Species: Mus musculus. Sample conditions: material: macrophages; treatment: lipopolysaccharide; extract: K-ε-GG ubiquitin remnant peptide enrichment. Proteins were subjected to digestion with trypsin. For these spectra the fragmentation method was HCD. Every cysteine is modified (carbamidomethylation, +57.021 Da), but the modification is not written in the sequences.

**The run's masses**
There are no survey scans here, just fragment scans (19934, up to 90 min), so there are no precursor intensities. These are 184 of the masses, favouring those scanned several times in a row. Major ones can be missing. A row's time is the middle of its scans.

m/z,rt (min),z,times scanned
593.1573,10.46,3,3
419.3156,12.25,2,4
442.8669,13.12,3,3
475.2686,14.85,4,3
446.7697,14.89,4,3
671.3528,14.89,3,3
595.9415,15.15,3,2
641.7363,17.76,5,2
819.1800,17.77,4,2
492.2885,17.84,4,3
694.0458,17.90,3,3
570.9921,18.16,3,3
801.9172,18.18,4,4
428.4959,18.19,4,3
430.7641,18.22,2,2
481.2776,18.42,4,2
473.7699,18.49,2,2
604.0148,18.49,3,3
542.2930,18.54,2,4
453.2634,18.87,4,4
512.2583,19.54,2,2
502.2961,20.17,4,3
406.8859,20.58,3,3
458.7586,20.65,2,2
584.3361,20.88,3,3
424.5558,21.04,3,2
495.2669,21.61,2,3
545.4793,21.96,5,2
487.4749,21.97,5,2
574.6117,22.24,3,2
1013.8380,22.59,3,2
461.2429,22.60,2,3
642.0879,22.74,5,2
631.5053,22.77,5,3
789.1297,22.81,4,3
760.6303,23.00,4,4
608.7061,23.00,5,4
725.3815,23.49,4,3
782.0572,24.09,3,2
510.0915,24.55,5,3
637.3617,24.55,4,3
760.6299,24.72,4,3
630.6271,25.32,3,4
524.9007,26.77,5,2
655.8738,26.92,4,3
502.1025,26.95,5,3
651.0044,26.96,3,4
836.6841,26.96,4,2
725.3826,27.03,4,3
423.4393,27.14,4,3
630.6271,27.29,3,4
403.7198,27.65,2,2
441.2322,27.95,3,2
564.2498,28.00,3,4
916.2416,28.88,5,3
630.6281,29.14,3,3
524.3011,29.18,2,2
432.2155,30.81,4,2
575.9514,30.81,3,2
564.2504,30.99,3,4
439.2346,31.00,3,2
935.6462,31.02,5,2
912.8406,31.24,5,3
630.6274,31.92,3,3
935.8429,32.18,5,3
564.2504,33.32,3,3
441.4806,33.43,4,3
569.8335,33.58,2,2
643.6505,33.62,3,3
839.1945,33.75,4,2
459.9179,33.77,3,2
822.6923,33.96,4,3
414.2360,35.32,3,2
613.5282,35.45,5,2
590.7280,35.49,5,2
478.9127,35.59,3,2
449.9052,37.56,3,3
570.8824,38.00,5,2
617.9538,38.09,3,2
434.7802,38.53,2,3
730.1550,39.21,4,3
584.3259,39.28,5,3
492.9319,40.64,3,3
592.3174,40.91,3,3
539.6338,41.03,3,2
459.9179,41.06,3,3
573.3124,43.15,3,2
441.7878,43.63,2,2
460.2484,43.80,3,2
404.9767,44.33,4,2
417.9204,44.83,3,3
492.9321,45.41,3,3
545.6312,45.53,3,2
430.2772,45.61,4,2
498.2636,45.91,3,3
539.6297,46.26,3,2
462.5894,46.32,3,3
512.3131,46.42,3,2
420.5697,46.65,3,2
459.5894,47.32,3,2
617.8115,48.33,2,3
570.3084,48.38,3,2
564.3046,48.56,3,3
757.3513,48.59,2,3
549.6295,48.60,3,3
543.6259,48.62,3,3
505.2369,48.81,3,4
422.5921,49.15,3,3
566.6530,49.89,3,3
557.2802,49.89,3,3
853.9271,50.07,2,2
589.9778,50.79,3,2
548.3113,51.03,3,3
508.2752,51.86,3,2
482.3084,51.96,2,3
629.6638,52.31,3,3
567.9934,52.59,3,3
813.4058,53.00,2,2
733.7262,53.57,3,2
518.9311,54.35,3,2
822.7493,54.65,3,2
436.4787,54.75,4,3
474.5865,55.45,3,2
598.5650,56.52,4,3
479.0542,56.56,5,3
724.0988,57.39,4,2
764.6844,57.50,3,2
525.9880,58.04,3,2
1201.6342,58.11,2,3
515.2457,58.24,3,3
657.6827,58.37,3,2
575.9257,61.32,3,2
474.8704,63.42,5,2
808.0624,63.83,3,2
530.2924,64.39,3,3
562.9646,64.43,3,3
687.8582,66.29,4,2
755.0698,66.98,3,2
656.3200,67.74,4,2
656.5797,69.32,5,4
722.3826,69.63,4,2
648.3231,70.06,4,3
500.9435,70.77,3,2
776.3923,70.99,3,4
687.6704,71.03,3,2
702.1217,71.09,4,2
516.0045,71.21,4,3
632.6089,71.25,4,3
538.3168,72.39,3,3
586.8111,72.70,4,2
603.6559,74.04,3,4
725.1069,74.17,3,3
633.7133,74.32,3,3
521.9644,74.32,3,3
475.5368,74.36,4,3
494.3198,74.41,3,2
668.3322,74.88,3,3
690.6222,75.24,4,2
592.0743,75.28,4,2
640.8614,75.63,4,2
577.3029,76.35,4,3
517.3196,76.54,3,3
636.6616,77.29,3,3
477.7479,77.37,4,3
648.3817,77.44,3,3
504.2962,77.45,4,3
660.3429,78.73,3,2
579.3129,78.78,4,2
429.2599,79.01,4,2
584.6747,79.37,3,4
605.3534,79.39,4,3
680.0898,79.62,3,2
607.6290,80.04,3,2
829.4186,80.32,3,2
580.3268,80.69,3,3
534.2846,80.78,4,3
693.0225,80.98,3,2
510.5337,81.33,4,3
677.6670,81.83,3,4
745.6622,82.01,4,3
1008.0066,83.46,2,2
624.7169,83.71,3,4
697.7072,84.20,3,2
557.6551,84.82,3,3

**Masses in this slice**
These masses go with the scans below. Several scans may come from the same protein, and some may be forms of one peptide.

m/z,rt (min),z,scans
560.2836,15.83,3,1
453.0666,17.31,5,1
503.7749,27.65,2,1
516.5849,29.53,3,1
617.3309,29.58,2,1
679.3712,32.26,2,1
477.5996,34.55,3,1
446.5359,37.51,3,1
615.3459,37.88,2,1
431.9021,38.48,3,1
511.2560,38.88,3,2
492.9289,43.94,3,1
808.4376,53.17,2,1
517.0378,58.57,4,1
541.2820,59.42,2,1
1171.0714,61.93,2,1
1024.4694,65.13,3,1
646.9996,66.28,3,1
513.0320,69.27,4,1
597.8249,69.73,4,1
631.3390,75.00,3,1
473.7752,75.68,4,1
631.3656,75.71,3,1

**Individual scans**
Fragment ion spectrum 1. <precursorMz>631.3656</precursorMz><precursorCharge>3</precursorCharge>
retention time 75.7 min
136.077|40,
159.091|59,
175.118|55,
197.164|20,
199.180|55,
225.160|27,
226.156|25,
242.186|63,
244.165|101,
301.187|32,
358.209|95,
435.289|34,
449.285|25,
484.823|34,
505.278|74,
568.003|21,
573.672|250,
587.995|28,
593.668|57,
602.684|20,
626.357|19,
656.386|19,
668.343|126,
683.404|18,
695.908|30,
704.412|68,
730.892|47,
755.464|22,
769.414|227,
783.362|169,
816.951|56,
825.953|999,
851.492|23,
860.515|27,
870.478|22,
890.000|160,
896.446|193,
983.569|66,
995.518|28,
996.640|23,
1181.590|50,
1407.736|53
Putative IDs:
1. LKISRIWVLDYFGGPK (confidence 99%)
Source protein: Protein CREG1 (Creg1, O88668)
Peak labels:
825.953,y14^2
769.414,y13^2
896.446,y8
783.362,y7
890.000,y15^2
668.343,y6
244.165,y2
358.209,y4
505.278,y5
242.186,b2
159.091,imm W
593.668,y15^3
816.951,y14-H2O^2
1181.590,y10
136.077,imm Y
301.187,y3
995.518,y9
225.160,b2-NH3
226.156,y2-H2O
449.285,b7^2
996.640,b8

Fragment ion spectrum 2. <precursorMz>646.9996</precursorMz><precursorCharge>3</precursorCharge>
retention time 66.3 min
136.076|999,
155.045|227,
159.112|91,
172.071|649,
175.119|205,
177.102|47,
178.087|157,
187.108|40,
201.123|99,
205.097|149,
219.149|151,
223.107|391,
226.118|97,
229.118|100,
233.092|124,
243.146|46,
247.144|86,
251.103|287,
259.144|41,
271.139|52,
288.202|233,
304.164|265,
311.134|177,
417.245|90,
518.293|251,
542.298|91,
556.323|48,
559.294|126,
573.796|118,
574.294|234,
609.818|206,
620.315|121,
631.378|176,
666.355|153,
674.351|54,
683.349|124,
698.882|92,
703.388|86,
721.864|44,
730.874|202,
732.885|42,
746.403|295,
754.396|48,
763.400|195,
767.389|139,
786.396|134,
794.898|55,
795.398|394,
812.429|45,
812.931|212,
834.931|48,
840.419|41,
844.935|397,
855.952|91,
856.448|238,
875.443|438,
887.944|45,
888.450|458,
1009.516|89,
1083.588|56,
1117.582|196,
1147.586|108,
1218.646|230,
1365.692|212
Putative IDs:
1. GNVGFVFTK(+114.04)EDLTEIR (confidence 99%)
Source protein: Large ribosomal subunit protein uL10 (Rplp0, P14869)
Peak labels:
172.071,b2
875.443,y7
746.403,y6
304.164,VGF internal
518.293,y4
574.294,b6
288.202,y2
155.045,b2-NH3
1365.692,y10
609.818,y9^2
175.119,y1
1117.582,y8
311.134,b4-NH3
631.378,y5
559.294,y8^2
683.349,y10^2
417.245,y3
674.351,y10-H2O^2
271.139,b3
834.931,y13^2
243.146,a3
732.885,y11^2

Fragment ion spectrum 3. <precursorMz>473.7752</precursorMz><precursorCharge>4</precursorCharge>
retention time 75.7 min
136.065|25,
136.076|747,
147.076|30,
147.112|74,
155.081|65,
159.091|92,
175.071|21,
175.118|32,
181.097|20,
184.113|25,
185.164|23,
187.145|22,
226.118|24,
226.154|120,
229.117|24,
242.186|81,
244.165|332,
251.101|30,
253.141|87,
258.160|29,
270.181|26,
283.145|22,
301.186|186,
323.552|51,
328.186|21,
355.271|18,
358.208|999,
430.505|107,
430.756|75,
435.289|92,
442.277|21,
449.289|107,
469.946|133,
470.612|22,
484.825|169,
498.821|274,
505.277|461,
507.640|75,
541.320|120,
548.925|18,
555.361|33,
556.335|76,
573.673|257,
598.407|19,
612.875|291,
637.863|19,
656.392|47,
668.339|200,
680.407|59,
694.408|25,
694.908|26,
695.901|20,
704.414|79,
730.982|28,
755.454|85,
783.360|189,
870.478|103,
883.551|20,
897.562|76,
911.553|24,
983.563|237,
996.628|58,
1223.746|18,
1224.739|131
The same neutral mass as scan 1, in a different charge state and at about the same time. Shared peaks include scan 1's b7^2, b8, y2, y3, y4, y5, y6 and y7.
Putative IDs:
1. LKISRIWVLDYFGGPK (confidence 99%)
Source protein: Protein CREG1 (Creg1, O88668)
Peak labels:
358.208,y4
136.076,imm Y
505.277,y5
244.165,y2
612.875,b10^2
498.821,b8^2
668.339,y6
783.360,y7
301.186,y3
1224.739,b10
226.154,y2-H2O
449.289,b7^2
159.091,imm W
253.141,y5^2
242.186,b2
897.562,b7
147.112,y1
155.081,GP internal
996.628,b8
555.361,b9^2
694.908,b11^2 isotope
694.408,b11^2
229.117,LD internal
328.186,VLD internal
598.407,b5
355.271,b3

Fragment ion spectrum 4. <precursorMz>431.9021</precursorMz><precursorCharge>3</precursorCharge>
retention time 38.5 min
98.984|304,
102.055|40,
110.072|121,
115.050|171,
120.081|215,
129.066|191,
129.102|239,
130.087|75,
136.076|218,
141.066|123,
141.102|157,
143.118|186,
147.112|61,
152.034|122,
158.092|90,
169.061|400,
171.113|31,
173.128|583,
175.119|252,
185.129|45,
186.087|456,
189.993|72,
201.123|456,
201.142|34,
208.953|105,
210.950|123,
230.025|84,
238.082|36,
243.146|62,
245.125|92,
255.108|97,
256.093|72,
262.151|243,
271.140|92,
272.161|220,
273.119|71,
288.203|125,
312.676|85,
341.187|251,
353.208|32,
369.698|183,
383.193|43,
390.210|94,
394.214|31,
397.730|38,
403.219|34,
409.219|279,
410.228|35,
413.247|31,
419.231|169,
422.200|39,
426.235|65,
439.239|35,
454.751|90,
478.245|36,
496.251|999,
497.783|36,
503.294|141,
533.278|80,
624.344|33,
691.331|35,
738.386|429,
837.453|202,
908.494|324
Putative IDs:
1. GQSLAVK(+114.04)SFSR (confidence 99%)
Source protein: Protein BANP (Banp, Q8VBU8)
Peak labels:
496.251,y4
173.128,SL-CO internal
186.087,b2
201.123,SL internal
738.386,y5
169.061,b2-NH3
908.494,y7
409.219,y3
175.119,y1
262.151,y2
272.161,SLA internal
120.081,imm F
837.453,y6
143.118,AV-CO internal
369.698,y5^2
419.231,y6^2
255.108,b3-H2O
245.125,a3
158.092,a2
454.751,y7^2
256.093,b3-NH3
273.119,b3
185.129,LA internal
478.245,y4-H2O
410.228,y6-H2O^2
171.113,AV internal

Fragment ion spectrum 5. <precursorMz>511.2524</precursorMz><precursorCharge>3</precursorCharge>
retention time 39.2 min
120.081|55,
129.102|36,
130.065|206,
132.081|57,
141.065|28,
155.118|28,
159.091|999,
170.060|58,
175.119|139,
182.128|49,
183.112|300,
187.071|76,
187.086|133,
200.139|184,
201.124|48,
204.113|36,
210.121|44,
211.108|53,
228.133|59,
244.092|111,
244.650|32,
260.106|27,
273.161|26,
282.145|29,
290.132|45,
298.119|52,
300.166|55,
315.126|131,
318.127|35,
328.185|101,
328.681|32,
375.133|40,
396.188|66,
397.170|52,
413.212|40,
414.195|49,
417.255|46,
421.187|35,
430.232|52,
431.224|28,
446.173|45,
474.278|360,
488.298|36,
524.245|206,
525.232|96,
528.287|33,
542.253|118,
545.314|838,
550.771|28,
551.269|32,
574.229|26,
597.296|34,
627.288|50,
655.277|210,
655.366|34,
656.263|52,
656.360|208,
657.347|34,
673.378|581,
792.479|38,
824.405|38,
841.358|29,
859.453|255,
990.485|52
Putative IDs:
1. QVADQMWQAGK(+114.04)R (confidence 99%)
Source protein: Protein YIPF3 (Yipf3, Q3UDR8)
Peak labels:
159.091,imm W
545.314,y4
673.378,y5
474.278,y3
859.453,y6
655.277,b6-H2O
524.245,b5-H2O
200.139,a2
175.119,y1
315.126,ADQ internal
542.253,b5
244.092,DQ internal
525.232,b5-NH3
187.071,AD internal
396.188,b4-H2O
228.133,b2
300.166,GK(+114.04) internal
211.108,b2-NH3
656.263,b6-NH3
430.232,y6^2
990.485,y7
397.170,b4-NH3
414.195,b4
417.255,y2
290.132,MW-CO internal
210.121,b2-H2O
375.133,DQM internal
318.127,MW internal
528.287,y4-NH3
328.681,y5-NH3^2
551.269,y8-NH3^2
841.358,b7-H2O
282.145,b3-NH3
260.106,QM internal
273.161,y4^2

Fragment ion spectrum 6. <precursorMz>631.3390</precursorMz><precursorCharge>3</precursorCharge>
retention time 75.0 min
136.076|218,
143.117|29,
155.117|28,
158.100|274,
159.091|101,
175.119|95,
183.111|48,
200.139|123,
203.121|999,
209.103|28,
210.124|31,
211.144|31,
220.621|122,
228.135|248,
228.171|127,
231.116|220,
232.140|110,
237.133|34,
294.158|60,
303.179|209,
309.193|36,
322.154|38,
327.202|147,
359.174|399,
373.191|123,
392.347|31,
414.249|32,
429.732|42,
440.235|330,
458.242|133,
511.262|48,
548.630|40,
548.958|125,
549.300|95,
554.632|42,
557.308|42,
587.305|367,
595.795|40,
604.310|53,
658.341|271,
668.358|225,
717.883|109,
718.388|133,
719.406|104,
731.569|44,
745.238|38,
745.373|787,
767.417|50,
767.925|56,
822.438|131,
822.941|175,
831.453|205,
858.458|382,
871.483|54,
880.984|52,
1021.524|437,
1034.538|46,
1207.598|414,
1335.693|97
Putative IDs:
1. MVQVVKWYLSAFHAGR (confidence 99%)
Source protein: Oxysterol-binding protein-related protein 9 (Osbpl9, A2A8Z1)
Peak labels:
203.121,a2
745.373,y7
1021.524,y9
1207.598,y10
359.174,b3
858.458,y8
587.305,y5
440.235,y4
658.341,y6
228.135,VQ internal
668.358,y11^2
231.116,b2
136.076,imm Y
303.179,y3
831.453,y14^2
822.941,y14-NH3^2
327.202,VQV internal
458.242,b4
718.388,y12^2 isotope
228.171,VK internal
373.191,y7^2
200.139,VQ-CO internal
220.621,y4^2
232.140,y2
717.883,y12^2
159.091,imm W
1335.693,y11
175.119,y1
294.158,y5^2
767.925,y13^2 isotope
871.483,b7
604.310,y10^2
880.984,y15^2
767.417,y13^2
511.262,y9^2
1034.538,b8
557.308,b5
429.732,y8^2
554.632,y14^3
595.795,y10-NH3^2
414.249,VKW internal
209.103,HA internal

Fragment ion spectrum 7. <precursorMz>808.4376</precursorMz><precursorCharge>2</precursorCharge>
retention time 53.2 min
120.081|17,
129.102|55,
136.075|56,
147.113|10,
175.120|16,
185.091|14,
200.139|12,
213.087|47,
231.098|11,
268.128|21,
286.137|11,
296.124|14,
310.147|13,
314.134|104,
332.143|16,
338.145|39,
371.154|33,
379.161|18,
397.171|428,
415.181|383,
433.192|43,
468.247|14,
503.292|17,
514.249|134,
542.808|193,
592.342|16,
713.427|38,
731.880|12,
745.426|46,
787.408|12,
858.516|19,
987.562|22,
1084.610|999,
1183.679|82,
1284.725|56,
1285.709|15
Putative IDs:
1. (+42.01)-STTTVPELK(+114.04)QISR (confidence 99%)
Source protein: Tudor-interacting repair regulator protein (Nudt16l1, Q8VHN8)
Peak labels:
1084.610,y8
415.181,b4-H2O
542.808,y8^2
514.249,b5-H2O
314.134,b3-H2O
1183.679,y9
1284.725,y10
213.087,b2-H2O
745.426,y5
433.192,b4
987.562,y7
858.516,y6
503.292,y4
175.120,y1
592.342,y9^2
332.143,b3
231.098,b2

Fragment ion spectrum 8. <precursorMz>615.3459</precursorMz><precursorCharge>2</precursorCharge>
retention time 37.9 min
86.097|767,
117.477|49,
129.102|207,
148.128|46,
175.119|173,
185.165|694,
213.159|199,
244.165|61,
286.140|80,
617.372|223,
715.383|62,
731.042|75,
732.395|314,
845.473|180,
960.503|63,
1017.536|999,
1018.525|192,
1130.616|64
Putative IDs:
1. VIGDLDTVK(+114.04)R (confidence 99%)
Source protein: E3 ubiquitin-protein ligase MIB2 (Mib2, Q8R516)
Peak labels:
1017.536,y8
86.097,imm L/I
185.165,a2
732.395,y5
617.372,y4
213.159,b2
845.473,y6
175.119,y1
286.140,IGD internal
1130.616,y9
960.503,y7
715.383,y5-NH3

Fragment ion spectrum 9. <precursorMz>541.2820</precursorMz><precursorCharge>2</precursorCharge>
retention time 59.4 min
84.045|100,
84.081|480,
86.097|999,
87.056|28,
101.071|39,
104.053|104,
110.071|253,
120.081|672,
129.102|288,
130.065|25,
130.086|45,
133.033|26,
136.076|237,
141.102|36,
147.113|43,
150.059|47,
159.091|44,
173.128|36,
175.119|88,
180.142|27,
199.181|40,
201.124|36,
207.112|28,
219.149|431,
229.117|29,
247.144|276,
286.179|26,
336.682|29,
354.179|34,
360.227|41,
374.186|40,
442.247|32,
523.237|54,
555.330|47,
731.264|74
Putative IDs: no peptide assigned

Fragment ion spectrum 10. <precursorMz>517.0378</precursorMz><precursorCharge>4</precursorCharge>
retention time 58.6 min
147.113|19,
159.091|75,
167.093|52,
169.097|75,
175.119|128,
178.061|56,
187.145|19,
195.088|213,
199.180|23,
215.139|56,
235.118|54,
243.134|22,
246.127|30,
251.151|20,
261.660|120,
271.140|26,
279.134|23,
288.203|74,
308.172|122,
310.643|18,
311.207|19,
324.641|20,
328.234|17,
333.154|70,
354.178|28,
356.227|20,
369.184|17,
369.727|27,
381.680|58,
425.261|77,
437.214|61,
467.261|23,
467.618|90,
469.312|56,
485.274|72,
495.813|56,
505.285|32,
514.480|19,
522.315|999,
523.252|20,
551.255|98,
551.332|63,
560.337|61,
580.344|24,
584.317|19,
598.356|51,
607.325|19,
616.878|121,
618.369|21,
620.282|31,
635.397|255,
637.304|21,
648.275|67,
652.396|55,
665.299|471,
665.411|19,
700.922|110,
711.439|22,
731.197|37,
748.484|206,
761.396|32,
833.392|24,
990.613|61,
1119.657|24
Putative IDs:
1. GHLENNPALEK(+114.04)LLPHIR (confidence 99%)
Source protein: Large ribosomal subunit protein uL10 (Rplp0, P14869)
Peak labels:
522.315,y4
665.299,b6
635.397,y5
195.088,b2
748.484,y6
175.119,y1
308.172,b3
616.878,y9^2
261.660,y4^2
700.922,y11^2
551.255,b5
467.618,y11^3
425.261,y3
169.097,PA internal
288.203,y2
485.274,LEK(+114.04) internal
333.154,b6^2
648.275,b6-NH3
551.332,y8-H2O^2
990.613,y7
560.337,y8^2
437.214,b4
381.680,b7^2
215.139,LE-CO internal
469.312,K(+114.04)LL internal
495.813,y7^2
652.396,y10^2
235.118,PH internal
167.093,a2
598.356,LEK(+114.04)L internal
505.285,y4-NH3
833.392,b8
1119.657,y8
467.261,LEK(+114.04)-H2O internal
243.134,LE internal
637.304,a6
618.369,y5-NH3
356.227,K(+114.04)L internal
324.641,b6-NH3^2
251.151,HL internal
328.234,K(+114.04)L-CO internal

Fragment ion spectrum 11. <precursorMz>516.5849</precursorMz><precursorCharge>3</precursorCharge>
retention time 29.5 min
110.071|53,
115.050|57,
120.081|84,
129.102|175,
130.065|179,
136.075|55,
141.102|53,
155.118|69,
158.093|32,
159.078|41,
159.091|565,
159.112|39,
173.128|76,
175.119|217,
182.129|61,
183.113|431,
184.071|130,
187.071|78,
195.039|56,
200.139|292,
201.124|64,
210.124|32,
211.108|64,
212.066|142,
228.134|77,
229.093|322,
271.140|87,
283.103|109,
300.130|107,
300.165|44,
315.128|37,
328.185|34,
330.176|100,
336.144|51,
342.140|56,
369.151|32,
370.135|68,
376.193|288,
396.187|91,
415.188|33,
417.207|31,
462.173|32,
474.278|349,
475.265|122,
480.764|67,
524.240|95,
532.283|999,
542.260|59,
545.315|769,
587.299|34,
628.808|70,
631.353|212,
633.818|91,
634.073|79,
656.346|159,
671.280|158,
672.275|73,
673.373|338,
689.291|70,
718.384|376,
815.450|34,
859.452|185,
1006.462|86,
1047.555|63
Relative to scan 5, the neutral mass is about 16.00 Da heavier. Shared peaks include scan 5's b2, b5, y1, y3, y4, y5 and y6.
Putative IDs:
1. QVADQM(+15.99)WQAGK(+114.04)R (confidence 99%)
Source protein: Protein YIPF3 (Yipf3, Q3UDR8)
Peak labels:
545.315,y4
159.091,imm W
474.278,y3
673.373,y5
200.139,a2
175.119,y1
859.452,y6
656.346,y5-NH3
671.280,b6-H2O
524.240,b5-H2O
396.187,b4-H2O
228.134,b2
689.291,b6
211.108,b2-NH3
542.260,b5
315.128,ADQ internal
158.093,y1-NH3
210.124,b2-H2O

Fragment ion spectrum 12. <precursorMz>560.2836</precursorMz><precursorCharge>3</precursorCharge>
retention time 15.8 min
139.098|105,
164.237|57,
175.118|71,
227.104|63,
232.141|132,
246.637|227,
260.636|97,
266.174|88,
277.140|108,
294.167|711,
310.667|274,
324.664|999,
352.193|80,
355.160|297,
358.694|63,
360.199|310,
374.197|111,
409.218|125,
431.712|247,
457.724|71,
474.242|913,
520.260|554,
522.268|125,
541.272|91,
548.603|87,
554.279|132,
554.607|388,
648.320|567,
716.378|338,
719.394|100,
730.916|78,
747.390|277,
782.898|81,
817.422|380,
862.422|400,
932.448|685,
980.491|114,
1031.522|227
Putative IDs:
1. RHPEQVDTK(+114.04)NQGR (confidence 99%)
Source protein: a variant or close relative of E3 ubiquitin-protein ligase MIB2 (Mib2, Q8R516)
Peak labels:
324.664,b5^2
474.242,y4
294.167,b2
932.448,y7
648.320,b5
520.260,b4
862.422,b7
554.607,parent-NH3^3
817.422,y6
716.378,y5
360.199,y3
355.160,PEQ internal
747.390,b6
431.712,b7^2
1031.522,y8
232.141,y2
554.279,parent-H2O^3
409.218,y6^2
374.197,b6^2
277.140,b2-NH3
719.394,a6
260.636,b4^2
266.174,a2
175.118,y1
457.724,y7-H2O^2
358.694,y5^2
227.104,PE internal

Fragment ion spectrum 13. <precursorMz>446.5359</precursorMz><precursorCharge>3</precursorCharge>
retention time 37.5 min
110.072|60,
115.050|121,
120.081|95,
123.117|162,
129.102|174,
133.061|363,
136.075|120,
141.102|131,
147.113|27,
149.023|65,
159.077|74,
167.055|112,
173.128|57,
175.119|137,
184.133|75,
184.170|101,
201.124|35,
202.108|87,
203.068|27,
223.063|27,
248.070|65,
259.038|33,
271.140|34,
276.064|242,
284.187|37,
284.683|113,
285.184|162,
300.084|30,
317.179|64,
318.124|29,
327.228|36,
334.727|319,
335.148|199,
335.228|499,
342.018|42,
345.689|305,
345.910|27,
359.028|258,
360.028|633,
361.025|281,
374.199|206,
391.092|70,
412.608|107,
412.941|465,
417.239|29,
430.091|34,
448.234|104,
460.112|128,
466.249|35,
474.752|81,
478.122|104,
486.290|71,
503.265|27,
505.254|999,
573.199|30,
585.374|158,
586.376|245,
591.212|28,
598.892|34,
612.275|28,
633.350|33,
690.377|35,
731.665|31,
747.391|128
Putative IDs:
1. DCDSLK(+114.04)GLCR (confidence 99%)
Source protein: Prostate tumor-overexpressed gene 1 protein homolog (Ptov1, Q91VU8)
Peak labels:
505.254,y4
276.064,b2
374.199,y5^2
335.148,y2
175.119,y1
747.391,y5
460.112,b4-H2O
448.234,y3
478.122,b4
391.092,b3
248.070,a2
573.199,b5-H2O
318.124,y2-NH3
591.212,b5

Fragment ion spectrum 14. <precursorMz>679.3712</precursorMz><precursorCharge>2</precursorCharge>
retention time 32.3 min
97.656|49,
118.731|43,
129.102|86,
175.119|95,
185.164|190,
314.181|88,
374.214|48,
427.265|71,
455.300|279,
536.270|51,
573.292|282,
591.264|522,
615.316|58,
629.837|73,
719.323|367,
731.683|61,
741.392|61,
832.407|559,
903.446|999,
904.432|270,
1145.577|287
Putative IDs:
1. VLK(+114.04)ALQGCAQR (confidence 99%)
Source protein: E3 ubiquitin-protein ligase MIB2 (Mib2, Q8R516)
Peak labels:
903.446,y8
832.407,y7
591.264,y5
719.323,y6
1145.577,y9
573.292,y9^2
455.300,b3
185.164,a2
175.119,y1
314.181,K(+114.04)A internal
629.837,y10^2
427.265,LK(+114.04)A internal
374.214,y3

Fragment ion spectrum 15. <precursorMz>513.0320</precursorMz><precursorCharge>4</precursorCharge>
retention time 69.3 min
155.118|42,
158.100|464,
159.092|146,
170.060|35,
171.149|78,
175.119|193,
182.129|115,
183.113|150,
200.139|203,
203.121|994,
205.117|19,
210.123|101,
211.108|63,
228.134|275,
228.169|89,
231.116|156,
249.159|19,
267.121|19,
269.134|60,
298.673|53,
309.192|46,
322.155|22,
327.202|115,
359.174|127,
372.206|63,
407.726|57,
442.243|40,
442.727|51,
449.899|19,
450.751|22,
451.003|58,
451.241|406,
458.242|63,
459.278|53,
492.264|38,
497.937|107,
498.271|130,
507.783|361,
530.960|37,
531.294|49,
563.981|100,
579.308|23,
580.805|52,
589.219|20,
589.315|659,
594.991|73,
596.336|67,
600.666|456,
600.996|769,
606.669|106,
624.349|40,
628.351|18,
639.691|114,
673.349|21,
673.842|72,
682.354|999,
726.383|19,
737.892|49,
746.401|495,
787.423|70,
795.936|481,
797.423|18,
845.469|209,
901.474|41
Putative IDs:
1. MVQVVKWYLSAFHAGRR at M+1 (confidence 99%)
Source protein: Oxysterol-binding protein-related protein 9 (Osbpl9, A2A8Z1)
Peak labels:
682.354,y11^2
203.121,a2
589.315,y10^2
746.401,y12^2
795.936,y13^2
451.241,y8^2
507.783,y9^2
228.134,VQ internal
845.469,y14^2
200.139,VQ-CO internal
175.119,y1
231.116,b2
159.092,imm W
498.271,y12^3 isotope
359.174,b3
327.202,VQV internal
639.691,y16^3
497.937,y12^3
606.669,y15^3
563.981,y14^3
228.169,VK internal
673.842,y11-NH3^2
787.423,y13-NH3^2
596.336,y5
372.206,y6^2
458.242,b4
407.726,y7^2
298.673,y5^2
459.278,y4
580.805,y10-NH3^2
442.727,y8-NH3^2
531.294,y13^3 isotope
737.892,y12-NH3^2
901.474,y8
530.960,y13^3
579.308,y5-NH3
673.349,y11-H2O^2
726.383,y6-NH3
797.423,y7-NH3

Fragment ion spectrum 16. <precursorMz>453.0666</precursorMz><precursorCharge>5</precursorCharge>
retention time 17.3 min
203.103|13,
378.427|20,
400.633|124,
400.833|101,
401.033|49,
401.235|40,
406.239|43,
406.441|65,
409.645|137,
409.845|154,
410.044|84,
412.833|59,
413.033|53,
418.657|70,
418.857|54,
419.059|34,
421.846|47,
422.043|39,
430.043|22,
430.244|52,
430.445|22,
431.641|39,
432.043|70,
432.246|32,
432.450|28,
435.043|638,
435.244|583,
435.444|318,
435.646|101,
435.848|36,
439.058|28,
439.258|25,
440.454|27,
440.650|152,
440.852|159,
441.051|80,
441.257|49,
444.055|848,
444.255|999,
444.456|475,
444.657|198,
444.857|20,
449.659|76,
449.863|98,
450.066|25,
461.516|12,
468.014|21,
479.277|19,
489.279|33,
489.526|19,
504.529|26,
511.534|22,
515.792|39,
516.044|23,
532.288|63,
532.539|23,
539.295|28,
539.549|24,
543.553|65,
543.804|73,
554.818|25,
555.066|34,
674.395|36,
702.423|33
Putative IDs: unassigned

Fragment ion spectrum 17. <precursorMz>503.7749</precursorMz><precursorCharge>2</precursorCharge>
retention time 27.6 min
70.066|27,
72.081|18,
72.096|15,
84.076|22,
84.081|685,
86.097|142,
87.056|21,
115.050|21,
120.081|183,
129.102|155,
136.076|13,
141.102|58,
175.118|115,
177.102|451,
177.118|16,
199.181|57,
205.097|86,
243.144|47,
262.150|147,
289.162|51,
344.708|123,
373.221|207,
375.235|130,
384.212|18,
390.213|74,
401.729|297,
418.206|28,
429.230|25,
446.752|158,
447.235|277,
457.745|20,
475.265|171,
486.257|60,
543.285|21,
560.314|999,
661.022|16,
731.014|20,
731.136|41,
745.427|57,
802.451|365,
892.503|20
Putative IDs:
1. GFK(+114.04)GQLSR (confidence 99%)
Source protein: Protein YIPF3 (Yipf3, Q3UDR8)
Peak labels:
560.314,y5
177.102,a2
802.451,y6
401.729,y6^2
447.235,b3
120.081,imm F
475.265,y7^2
262.150,y2
86.097,imm L/I
375.235,y3
175.118,y1
205.097,b2
390.213,FK(+114.04) internal
243.144,y4-H2O^2
543.285,y5-NH3

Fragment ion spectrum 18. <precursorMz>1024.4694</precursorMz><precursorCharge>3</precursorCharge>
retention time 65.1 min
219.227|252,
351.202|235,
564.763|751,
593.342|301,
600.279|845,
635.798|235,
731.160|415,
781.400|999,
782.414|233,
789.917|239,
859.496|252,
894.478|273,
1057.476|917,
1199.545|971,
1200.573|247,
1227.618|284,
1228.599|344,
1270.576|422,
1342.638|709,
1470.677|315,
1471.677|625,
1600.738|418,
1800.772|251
Putative IDs:
1. LREEEVDADAAAAEEEDGEFLGMK(+114.04)GFK at M+1 (confidence 90%)
Source protein: Protein YIPF3 (Yipf3, Q3UDR8)
Peak labels:
781.400,y6
1199.545,b11
1057.476,b9
600.279,b11^2
564.763,b10^2
1342.638,y11
1471.677,y12
1270.576,b12
1600.738,y13
1470.677,b14
593.342,y4
1227.618,y10
894.478,y7
351.202,y3
635.798,b12^2

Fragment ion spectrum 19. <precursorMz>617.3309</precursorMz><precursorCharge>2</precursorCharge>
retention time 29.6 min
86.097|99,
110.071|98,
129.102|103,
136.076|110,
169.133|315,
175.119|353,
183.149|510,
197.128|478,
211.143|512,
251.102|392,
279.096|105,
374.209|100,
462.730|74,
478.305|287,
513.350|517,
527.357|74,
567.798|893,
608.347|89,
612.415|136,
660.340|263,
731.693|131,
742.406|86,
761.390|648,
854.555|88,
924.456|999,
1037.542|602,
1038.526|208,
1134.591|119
Putative IDs:
1. VPLYTQK(+114.04)DR (confidence 99%)
Source protein: Tudor-interacting repair regulator protein (Nudt16l1, Q8VHN8)
Peak labels:
924.456,y6
567.798,y8^2
761.390,y5
1037.542,y7
211.143,PL internal
183.149,PL-CO internal
197.128,b2
175.119,y1
169.133,a2
660.340,y4
1134.591,y8
136.076,imm Y
374.209,PLY internal
86.097,imm L/I
462.730,y6^2

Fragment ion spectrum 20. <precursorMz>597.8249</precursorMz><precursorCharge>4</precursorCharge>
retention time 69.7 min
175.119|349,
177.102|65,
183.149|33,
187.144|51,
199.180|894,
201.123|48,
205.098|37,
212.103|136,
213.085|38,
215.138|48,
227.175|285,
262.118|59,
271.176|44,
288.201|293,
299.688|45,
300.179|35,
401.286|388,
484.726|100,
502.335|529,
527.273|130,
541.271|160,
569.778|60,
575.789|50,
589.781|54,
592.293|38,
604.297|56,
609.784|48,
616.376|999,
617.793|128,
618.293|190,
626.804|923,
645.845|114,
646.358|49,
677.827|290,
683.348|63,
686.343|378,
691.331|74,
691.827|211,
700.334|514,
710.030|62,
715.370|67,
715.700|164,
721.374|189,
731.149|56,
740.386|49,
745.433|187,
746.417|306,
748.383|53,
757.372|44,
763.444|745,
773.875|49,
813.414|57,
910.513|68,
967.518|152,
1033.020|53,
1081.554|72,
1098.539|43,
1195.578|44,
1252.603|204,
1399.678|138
Putative IDs:
1. ILPNK(+114.04)NRDELNGFFNTLIR (confidence 99%)
Source protein: Thromboxane-A synthase (Tbxas1, P36423)
Peak labels:
616.376,y5
199.180,a2
763.444,y6
502.335,y4
401.286,y3
175.119,y1
746.417,y6-NH3
288.201,y2
227.175,b2
721.374,y17^3
745.433,y6-H2O
212.103,PN internal
645.845,b10-NH3^2
1081.554,y17^2
910.513,y7
177.102,GF-CO internal
262.118,FN internal
813.414,b13^2
1033.020,y16^2
187.144,TL-CO internal
215.138,TL internal
299.688,y5-H2O^2
271.176,y2-NH3
205.098,GF internal
300.179,y5-NH3^2

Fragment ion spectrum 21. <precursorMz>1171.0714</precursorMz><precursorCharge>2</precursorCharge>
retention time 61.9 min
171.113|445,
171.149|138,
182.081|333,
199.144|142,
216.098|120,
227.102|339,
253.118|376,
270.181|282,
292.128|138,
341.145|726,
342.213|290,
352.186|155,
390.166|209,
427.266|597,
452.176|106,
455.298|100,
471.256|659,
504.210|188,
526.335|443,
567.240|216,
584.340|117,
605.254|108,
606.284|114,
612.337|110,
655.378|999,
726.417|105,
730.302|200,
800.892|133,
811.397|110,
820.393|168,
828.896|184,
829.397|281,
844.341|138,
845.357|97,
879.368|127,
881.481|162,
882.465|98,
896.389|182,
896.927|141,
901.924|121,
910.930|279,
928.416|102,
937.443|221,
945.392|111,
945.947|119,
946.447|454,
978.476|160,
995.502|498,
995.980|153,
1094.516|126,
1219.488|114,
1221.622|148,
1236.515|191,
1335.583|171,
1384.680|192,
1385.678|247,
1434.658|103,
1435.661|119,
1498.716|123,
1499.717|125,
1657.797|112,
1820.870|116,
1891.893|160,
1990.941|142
Putative IDs: unknown

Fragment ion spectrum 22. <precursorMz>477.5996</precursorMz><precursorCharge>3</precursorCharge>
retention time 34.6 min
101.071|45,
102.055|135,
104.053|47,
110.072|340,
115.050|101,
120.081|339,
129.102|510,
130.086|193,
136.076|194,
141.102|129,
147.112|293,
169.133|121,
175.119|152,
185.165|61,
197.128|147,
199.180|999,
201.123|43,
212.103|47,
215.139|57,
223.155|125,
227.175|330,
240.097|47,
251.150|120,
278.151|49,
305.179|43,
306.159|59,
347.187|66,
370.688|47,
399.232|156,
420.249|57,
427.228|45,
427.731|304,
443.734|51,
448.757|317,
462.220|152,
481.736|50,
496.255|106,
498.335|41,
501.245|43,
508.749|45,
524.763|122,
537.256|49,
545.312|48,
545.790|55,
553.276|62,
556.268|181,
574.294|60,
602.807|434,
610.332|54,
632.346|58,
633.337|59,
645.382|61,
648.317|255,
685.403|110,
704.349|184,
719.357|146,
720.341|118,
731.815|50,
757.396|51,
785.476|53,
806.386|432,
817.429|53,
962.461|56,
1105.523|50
Putative IDs:
1. LLVGK(+114.04)SASVDAEK (confidence 99%)
Source protein: Cullin-4A (Cul4a, Q3TCH7) (or a close relative)
Peak labels:
199.180,a2
129.102,y1-H2O
602.807,y11^2
806.386,y8
227.175,b2
147.112,y1
648.317,y6
130.086,y1-NH3
399.232,VGK(+114.04) internal
462.220,y4
719.357,y7
102.055,imm E
524.763,y9^2
347.187,y3
553.276,y10^2

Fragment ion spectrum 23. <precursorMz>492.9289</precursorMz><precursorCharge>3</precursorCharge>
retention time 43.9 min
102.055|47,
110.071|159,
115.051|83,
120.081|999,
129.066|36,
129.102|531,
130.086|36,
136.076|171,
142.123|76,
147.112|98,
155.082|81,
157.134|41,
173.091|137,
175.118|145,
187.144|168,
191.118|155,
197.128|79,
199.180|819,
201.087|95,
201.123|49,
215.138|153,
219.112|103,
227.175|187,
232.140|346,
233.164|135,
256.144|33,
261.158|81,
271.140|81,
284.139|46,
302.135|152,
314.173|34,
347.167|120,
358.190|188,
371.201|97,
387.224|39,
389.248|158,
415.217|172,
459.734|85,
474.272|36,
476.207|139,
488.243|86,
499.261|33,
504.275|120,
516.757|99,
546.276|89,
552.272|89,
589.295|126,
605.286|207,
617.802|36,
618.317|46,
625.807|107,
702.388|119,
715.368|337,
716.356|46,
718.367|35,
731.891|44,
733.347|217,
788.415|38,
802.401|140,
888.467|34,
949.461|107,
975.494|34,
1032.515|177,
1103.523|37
Putative IDs:
1. ITAEIFSPNDK(+114.04)K (confidence 99%)
Source protein: Oxysterol-binding protein-related protein 9 (Osbpl9, A2A8Z1)
Peak labels:
120.081,imm F
129.102,y1-H2O
715.368,y5
358.190,y5^2
415.217,b4
187.144,a2
389.248,y2
215.138,b2
302.135,TAE internal
802.401,y6
504.275,y3
949.461,y7
147.112,y1
197.128,b2-H2O
102.055,imm E
618.317,y4
387.224,a4
130.086,y1-NH3

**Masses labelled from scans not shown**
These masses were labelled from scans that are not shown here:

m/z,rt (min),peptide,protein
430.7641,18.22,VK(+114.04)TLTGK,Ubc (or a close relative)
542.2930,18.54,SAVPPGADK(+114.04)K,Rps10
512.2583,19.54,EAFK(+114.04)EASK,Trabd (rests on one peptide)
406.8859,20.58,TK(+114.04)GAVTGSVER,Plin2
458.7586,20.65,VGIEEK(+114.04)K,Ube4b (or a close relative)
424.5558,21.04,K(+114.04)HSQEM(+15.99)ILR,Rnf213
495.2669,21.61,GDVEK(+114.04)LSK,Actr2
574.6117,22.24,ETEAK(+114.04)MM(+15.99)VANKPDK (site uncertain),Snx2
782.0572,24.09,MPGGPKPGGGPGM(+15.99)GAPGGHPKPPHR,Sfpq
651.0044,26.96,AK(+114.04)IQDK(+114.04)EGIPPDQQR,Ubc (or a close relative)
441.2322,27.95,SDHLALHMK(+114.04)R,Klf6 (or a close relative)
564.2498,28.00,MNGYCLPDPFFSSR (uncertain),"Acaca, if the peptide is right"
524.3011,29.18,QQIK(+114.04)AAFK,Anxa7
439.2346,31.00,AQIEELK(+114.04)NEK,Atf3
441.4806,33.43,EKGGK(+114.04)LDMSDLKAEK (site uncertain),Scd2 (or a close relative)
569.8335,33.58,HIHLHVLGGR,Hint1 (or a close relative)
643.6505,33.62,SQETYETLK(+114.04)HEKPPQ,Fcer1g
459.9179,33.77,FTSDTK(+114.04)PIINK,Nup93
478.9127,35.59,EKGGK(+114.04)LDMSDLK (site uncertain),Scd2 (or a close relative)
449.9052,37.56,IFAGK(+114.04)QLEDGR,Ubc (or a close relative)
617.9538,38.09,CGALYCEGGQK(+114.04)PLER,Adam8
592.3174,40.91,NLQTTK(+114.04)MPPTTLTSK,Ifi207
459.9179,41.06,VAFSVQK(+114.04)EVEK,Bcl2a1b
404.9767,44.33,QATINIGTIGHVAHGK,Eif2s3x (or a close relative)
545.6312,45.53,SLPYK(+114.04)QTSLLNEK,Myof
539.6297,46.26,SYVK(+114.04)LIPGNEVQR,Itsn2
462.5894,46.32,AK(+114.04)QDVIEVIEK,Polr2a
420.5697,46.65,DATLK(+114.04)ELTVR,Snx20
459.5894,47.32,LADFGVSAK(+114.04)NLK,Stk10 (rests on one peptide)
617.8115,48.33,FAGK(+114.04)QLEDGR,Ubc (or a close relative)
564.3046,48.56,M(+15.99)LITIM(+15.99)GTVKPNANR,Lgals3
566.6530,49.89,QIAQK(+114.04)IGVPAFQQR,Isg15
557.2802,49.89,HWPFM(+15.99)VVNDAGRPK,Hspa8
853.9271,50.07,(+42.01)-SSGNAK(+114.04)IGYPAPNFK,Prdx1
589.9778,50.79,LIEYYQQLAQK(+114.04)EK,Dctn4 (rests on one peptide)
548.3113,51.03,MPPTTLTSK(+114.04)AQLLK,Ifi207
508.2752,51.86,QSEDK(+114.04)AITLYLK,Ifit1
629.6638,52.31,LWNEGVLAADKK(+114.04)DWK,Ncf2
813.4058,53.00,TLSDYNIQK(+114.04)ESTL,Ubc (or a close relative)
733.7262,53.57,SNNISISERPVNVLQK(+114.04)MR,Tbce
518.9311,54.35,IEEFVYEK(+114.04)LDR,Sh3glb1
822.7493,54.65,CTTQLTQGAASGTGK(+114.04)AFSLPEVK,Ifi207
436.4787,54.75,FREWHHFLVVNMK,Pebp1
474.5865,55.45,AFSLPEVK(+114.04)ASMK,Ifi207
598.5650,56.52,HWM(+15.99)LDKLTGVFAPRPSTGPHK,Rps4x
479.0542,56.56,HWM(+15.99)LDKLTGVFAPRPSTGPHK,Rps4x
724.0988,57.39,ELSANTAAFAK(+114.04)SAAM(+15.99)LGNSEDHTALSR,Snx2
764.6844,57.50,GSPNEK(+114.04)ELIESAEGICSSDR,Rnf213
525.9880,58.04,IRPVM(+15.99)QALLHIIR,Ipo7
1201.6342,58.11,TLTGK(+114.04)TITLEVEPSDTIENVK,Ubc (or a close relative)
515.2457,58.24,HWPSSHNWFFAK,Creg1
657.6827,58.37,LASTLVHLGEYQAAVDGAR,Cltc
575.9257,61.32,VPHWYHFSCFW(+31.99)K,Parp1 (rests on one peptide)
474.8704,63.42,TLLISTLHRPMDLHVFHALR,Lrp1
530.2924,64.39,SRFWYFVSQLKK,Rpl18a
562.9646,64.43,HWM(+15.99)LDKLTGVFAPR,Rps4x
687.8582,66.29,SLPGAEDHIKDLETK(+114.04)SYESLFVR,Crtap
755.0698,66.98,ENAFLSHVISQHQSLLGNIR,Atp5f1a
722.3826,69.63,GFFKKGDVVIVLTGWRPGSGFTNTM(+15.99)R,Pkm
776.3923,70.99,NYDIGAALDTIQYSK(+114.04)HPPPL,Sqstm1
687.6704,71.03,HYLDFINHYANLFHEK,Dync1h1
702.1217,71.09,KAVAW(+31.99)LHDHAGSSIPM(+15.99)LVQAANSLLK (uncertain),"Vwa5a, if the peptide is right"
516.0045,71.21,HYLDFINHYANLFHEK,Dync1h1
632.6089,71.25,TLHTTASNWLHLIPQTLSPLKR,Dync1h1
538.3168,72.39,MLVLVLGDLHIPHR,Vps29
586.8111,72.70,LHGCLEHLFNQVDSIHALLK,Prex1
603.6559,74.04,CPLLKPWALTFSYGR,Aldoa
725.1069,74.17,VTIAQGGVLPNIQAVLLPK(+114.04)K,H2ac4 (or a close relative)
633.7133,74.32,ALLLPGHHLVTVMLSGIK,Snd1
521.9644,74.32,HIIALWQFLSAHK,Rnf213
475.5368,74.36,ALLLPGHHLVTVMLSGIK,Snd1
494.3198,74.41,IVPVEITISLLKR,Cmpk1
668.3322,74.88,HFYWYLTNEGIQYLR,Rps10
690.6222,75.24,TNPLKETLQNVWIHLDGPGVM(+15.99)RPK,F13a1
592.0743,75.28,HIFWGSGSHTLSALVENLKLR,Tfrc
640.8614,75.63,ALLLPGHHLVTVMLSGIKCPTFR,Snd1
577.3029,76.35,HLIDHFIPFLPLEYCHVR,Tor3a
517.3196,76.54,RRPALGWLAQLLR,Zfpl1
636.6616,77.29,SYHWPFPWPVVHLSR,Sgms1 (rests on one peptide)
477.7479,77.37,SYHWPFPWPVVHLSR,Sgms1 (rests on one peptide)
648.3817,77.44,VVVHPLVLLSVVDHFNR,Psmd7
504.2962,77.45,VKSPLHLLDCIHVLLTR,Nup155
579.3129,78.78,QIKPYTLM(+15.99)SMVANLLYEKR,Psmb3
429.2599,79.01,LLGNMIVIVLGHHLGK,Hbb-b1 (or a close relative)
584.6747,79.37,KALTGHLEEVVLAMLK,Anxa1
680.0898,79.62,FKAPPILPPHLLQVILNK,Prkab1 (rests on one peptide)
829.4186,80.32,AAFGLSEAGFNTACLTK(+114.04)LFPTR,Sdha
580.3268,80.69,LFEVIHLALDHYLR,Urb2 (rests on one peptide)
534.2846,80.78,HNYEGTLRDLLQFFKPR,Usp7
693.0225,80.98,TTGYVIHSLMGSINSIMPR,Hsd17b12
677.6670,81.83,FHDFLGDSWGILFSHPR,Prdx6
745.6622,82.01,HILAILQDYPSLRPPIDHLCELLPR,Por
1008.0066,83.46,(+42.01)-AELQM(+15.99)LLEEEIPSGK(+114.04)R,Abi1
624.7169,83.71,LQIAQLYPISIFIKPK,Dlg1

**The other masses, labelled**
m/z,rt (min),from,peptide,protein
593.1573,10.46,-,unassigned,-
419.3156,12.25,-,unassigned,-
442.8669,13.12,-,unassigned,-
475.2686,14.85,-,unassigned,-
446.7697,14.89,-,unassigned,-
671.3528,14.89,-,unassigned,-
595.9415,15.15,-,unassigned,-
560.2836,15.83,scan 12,RHPEQVDTK(+114.04)NQGR,a variant or close relative of Mib2
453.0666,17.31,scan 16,unassigned,-
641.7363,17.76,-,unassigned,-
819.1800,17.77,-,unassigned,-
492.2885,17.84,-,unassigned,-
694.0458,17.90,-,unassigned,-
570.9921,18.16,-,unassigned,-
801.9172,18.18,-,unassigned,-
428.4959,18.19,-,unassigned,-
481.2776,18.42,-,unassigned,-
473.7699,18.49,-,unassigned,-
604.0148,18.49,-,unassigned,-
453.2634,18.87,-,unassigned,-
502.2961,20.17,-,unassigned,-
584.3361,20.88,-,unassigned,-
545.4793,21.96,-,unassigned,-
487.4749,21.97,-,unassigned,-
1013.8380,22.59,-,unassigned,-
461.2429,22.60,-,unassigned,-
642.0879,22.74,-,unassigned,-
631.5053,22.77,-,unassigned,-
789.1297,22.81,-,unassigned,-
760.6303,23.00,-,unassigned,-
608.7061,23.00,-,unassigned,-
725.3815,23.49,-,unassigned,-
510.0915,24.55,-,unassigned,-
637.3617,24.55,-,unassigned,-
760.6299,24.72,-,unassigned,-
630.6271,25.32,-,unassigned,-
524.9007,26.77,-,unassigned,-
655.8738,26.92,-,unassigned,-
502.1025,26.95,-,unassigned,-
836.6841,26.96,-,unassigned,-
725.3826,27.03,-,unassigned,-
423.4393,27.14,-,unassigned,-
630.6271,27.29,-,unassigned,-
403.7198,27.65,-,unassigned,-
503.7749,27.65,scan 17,GFK(+114.04)GQLSR,Yipf3
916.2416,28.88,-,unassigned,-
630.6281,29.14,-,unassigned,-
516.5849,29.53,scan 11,QVADQM(+15.99)WQAGK(+114.04)R,Yipf3
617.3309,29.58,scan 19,VPLYTQK(+114.04)DR,Nudt16l1
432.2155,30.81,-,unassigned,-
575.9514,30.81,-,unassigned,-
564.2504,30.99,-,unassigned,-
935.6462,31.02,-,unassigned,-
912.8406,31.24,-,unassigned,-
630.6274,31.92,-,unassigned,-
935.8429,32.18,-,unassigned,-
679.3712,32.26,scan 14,VLK(+114.04)ALQGCAQR,Mib2
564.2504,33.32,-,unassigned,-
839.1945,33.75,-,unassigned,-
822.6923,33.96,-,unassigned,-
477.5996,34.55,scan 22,LLVGK(+114.04)SASVDAEK,Cul4a (or a close relative)
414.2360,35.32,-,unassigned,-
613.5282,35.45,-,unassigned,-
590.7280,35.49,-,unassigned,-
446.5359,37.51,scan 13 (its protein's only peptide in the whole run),DCDSLK(+114.04)GLCR,Ptov1 (rests on one peptide)
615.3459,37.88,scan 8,VIGDLDTVK(+114.04)R,Mib2
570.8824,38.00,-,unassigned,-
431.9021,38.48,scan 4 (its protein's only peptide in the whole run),GQSLAVK(+114.04)SFSR,Banp (rests on one peptide)
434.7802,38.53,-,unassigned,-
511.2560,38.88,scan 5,QVADQMWQAGK(+114.04)R,Yipf3
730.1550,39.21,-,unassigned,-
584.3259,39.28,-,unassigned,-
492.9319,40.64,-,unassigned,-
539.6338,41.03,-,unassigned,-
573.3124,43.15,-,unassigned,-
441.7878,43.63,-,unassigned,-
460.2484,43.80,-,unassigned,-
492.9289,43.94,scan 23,ITAEIFSPNDK(+114.04)K,Osbpl9
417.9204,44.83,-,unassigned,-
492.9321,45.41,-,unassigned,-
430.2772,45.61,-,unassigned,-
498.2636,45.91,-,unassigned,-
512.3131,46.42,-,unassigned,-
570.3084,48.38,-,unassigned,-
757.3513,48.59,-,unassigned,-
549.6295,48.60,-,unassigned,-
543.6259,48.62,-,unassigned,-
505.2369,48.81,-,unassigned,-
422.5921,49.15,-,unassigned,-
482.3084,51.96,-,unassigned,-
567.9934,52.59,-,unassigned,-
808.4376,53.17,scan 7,(+42.01)-STTTVPELK(+114.04)QISR,Nudt16l1
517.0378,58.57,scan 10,GHLENNPALEK(+114.04)LLPHIR,Rplp0
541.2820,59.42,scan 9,unassigned,-
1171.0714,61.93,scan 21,unassigned,-
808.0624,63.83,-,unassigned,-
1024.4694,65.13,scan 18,LREEEVDADAAAAEEEDGEFLGMK(+114.04)GFK at M+1,Yipf3
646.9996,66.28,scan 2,GNVGFVFTK(+114.04)EDLTEIR,Rplp0
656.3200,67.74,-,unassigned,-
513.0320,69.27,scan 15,MVQVVKWYLSAFHAGRR at M+1,Osbpl9
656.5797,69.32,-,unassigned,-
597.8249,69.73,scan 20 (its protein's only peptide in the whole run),ILPNK(+114.04)NRDELNGFFNTLIR,Tbxas1 (rests on one peptide)
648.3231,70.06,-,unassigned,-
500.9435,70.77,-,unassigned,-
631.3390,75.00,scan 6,MVQVVKWYLSAFHAGR,Osbpl9
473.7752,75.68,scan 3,LKISRIWVLDYFGGPK,Creg1
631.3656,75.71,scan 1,LKISRIWVLDYFGGPK,Creg1
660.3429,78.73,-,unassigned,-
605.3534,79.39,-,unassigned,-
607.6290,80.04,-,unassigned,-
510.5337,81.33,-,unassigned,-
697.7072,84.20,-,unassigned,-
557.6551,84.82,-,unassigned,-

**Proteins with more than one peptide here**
- Scans 2 and 10: 2 peptides of Large ribosomal subunit protein uL10 (Rplp0, P14869). These scans cover residues 67-99 of its 317 residues.
- Scans 5, 11, 17 and 18: 3 peptides of Protein YIPF3 (Yipf3, Q3UDR8). These scans cover residues 57-100 of its 347 residues.
- Scans 6, 15 and 23: 3 peptides of Oxysterol-binding protein-related protein 9 (Osbpl9, A2A8Z1). These scans cover residues 430-446 and 605-616 of its 736 residues.
- Scans 7 and 19: 2 peptides of Tudor-interacting repair regulator protein (Nudt16l1, Q8VHN8). These scans cover residues 2-14 and 145-153 of its 211 residues.
- Scans 8, 12 and 14: 3 peptides of E3 ubiquitin-protein ligase MIB2 (Mib2, Q8R516) or of its close relatives.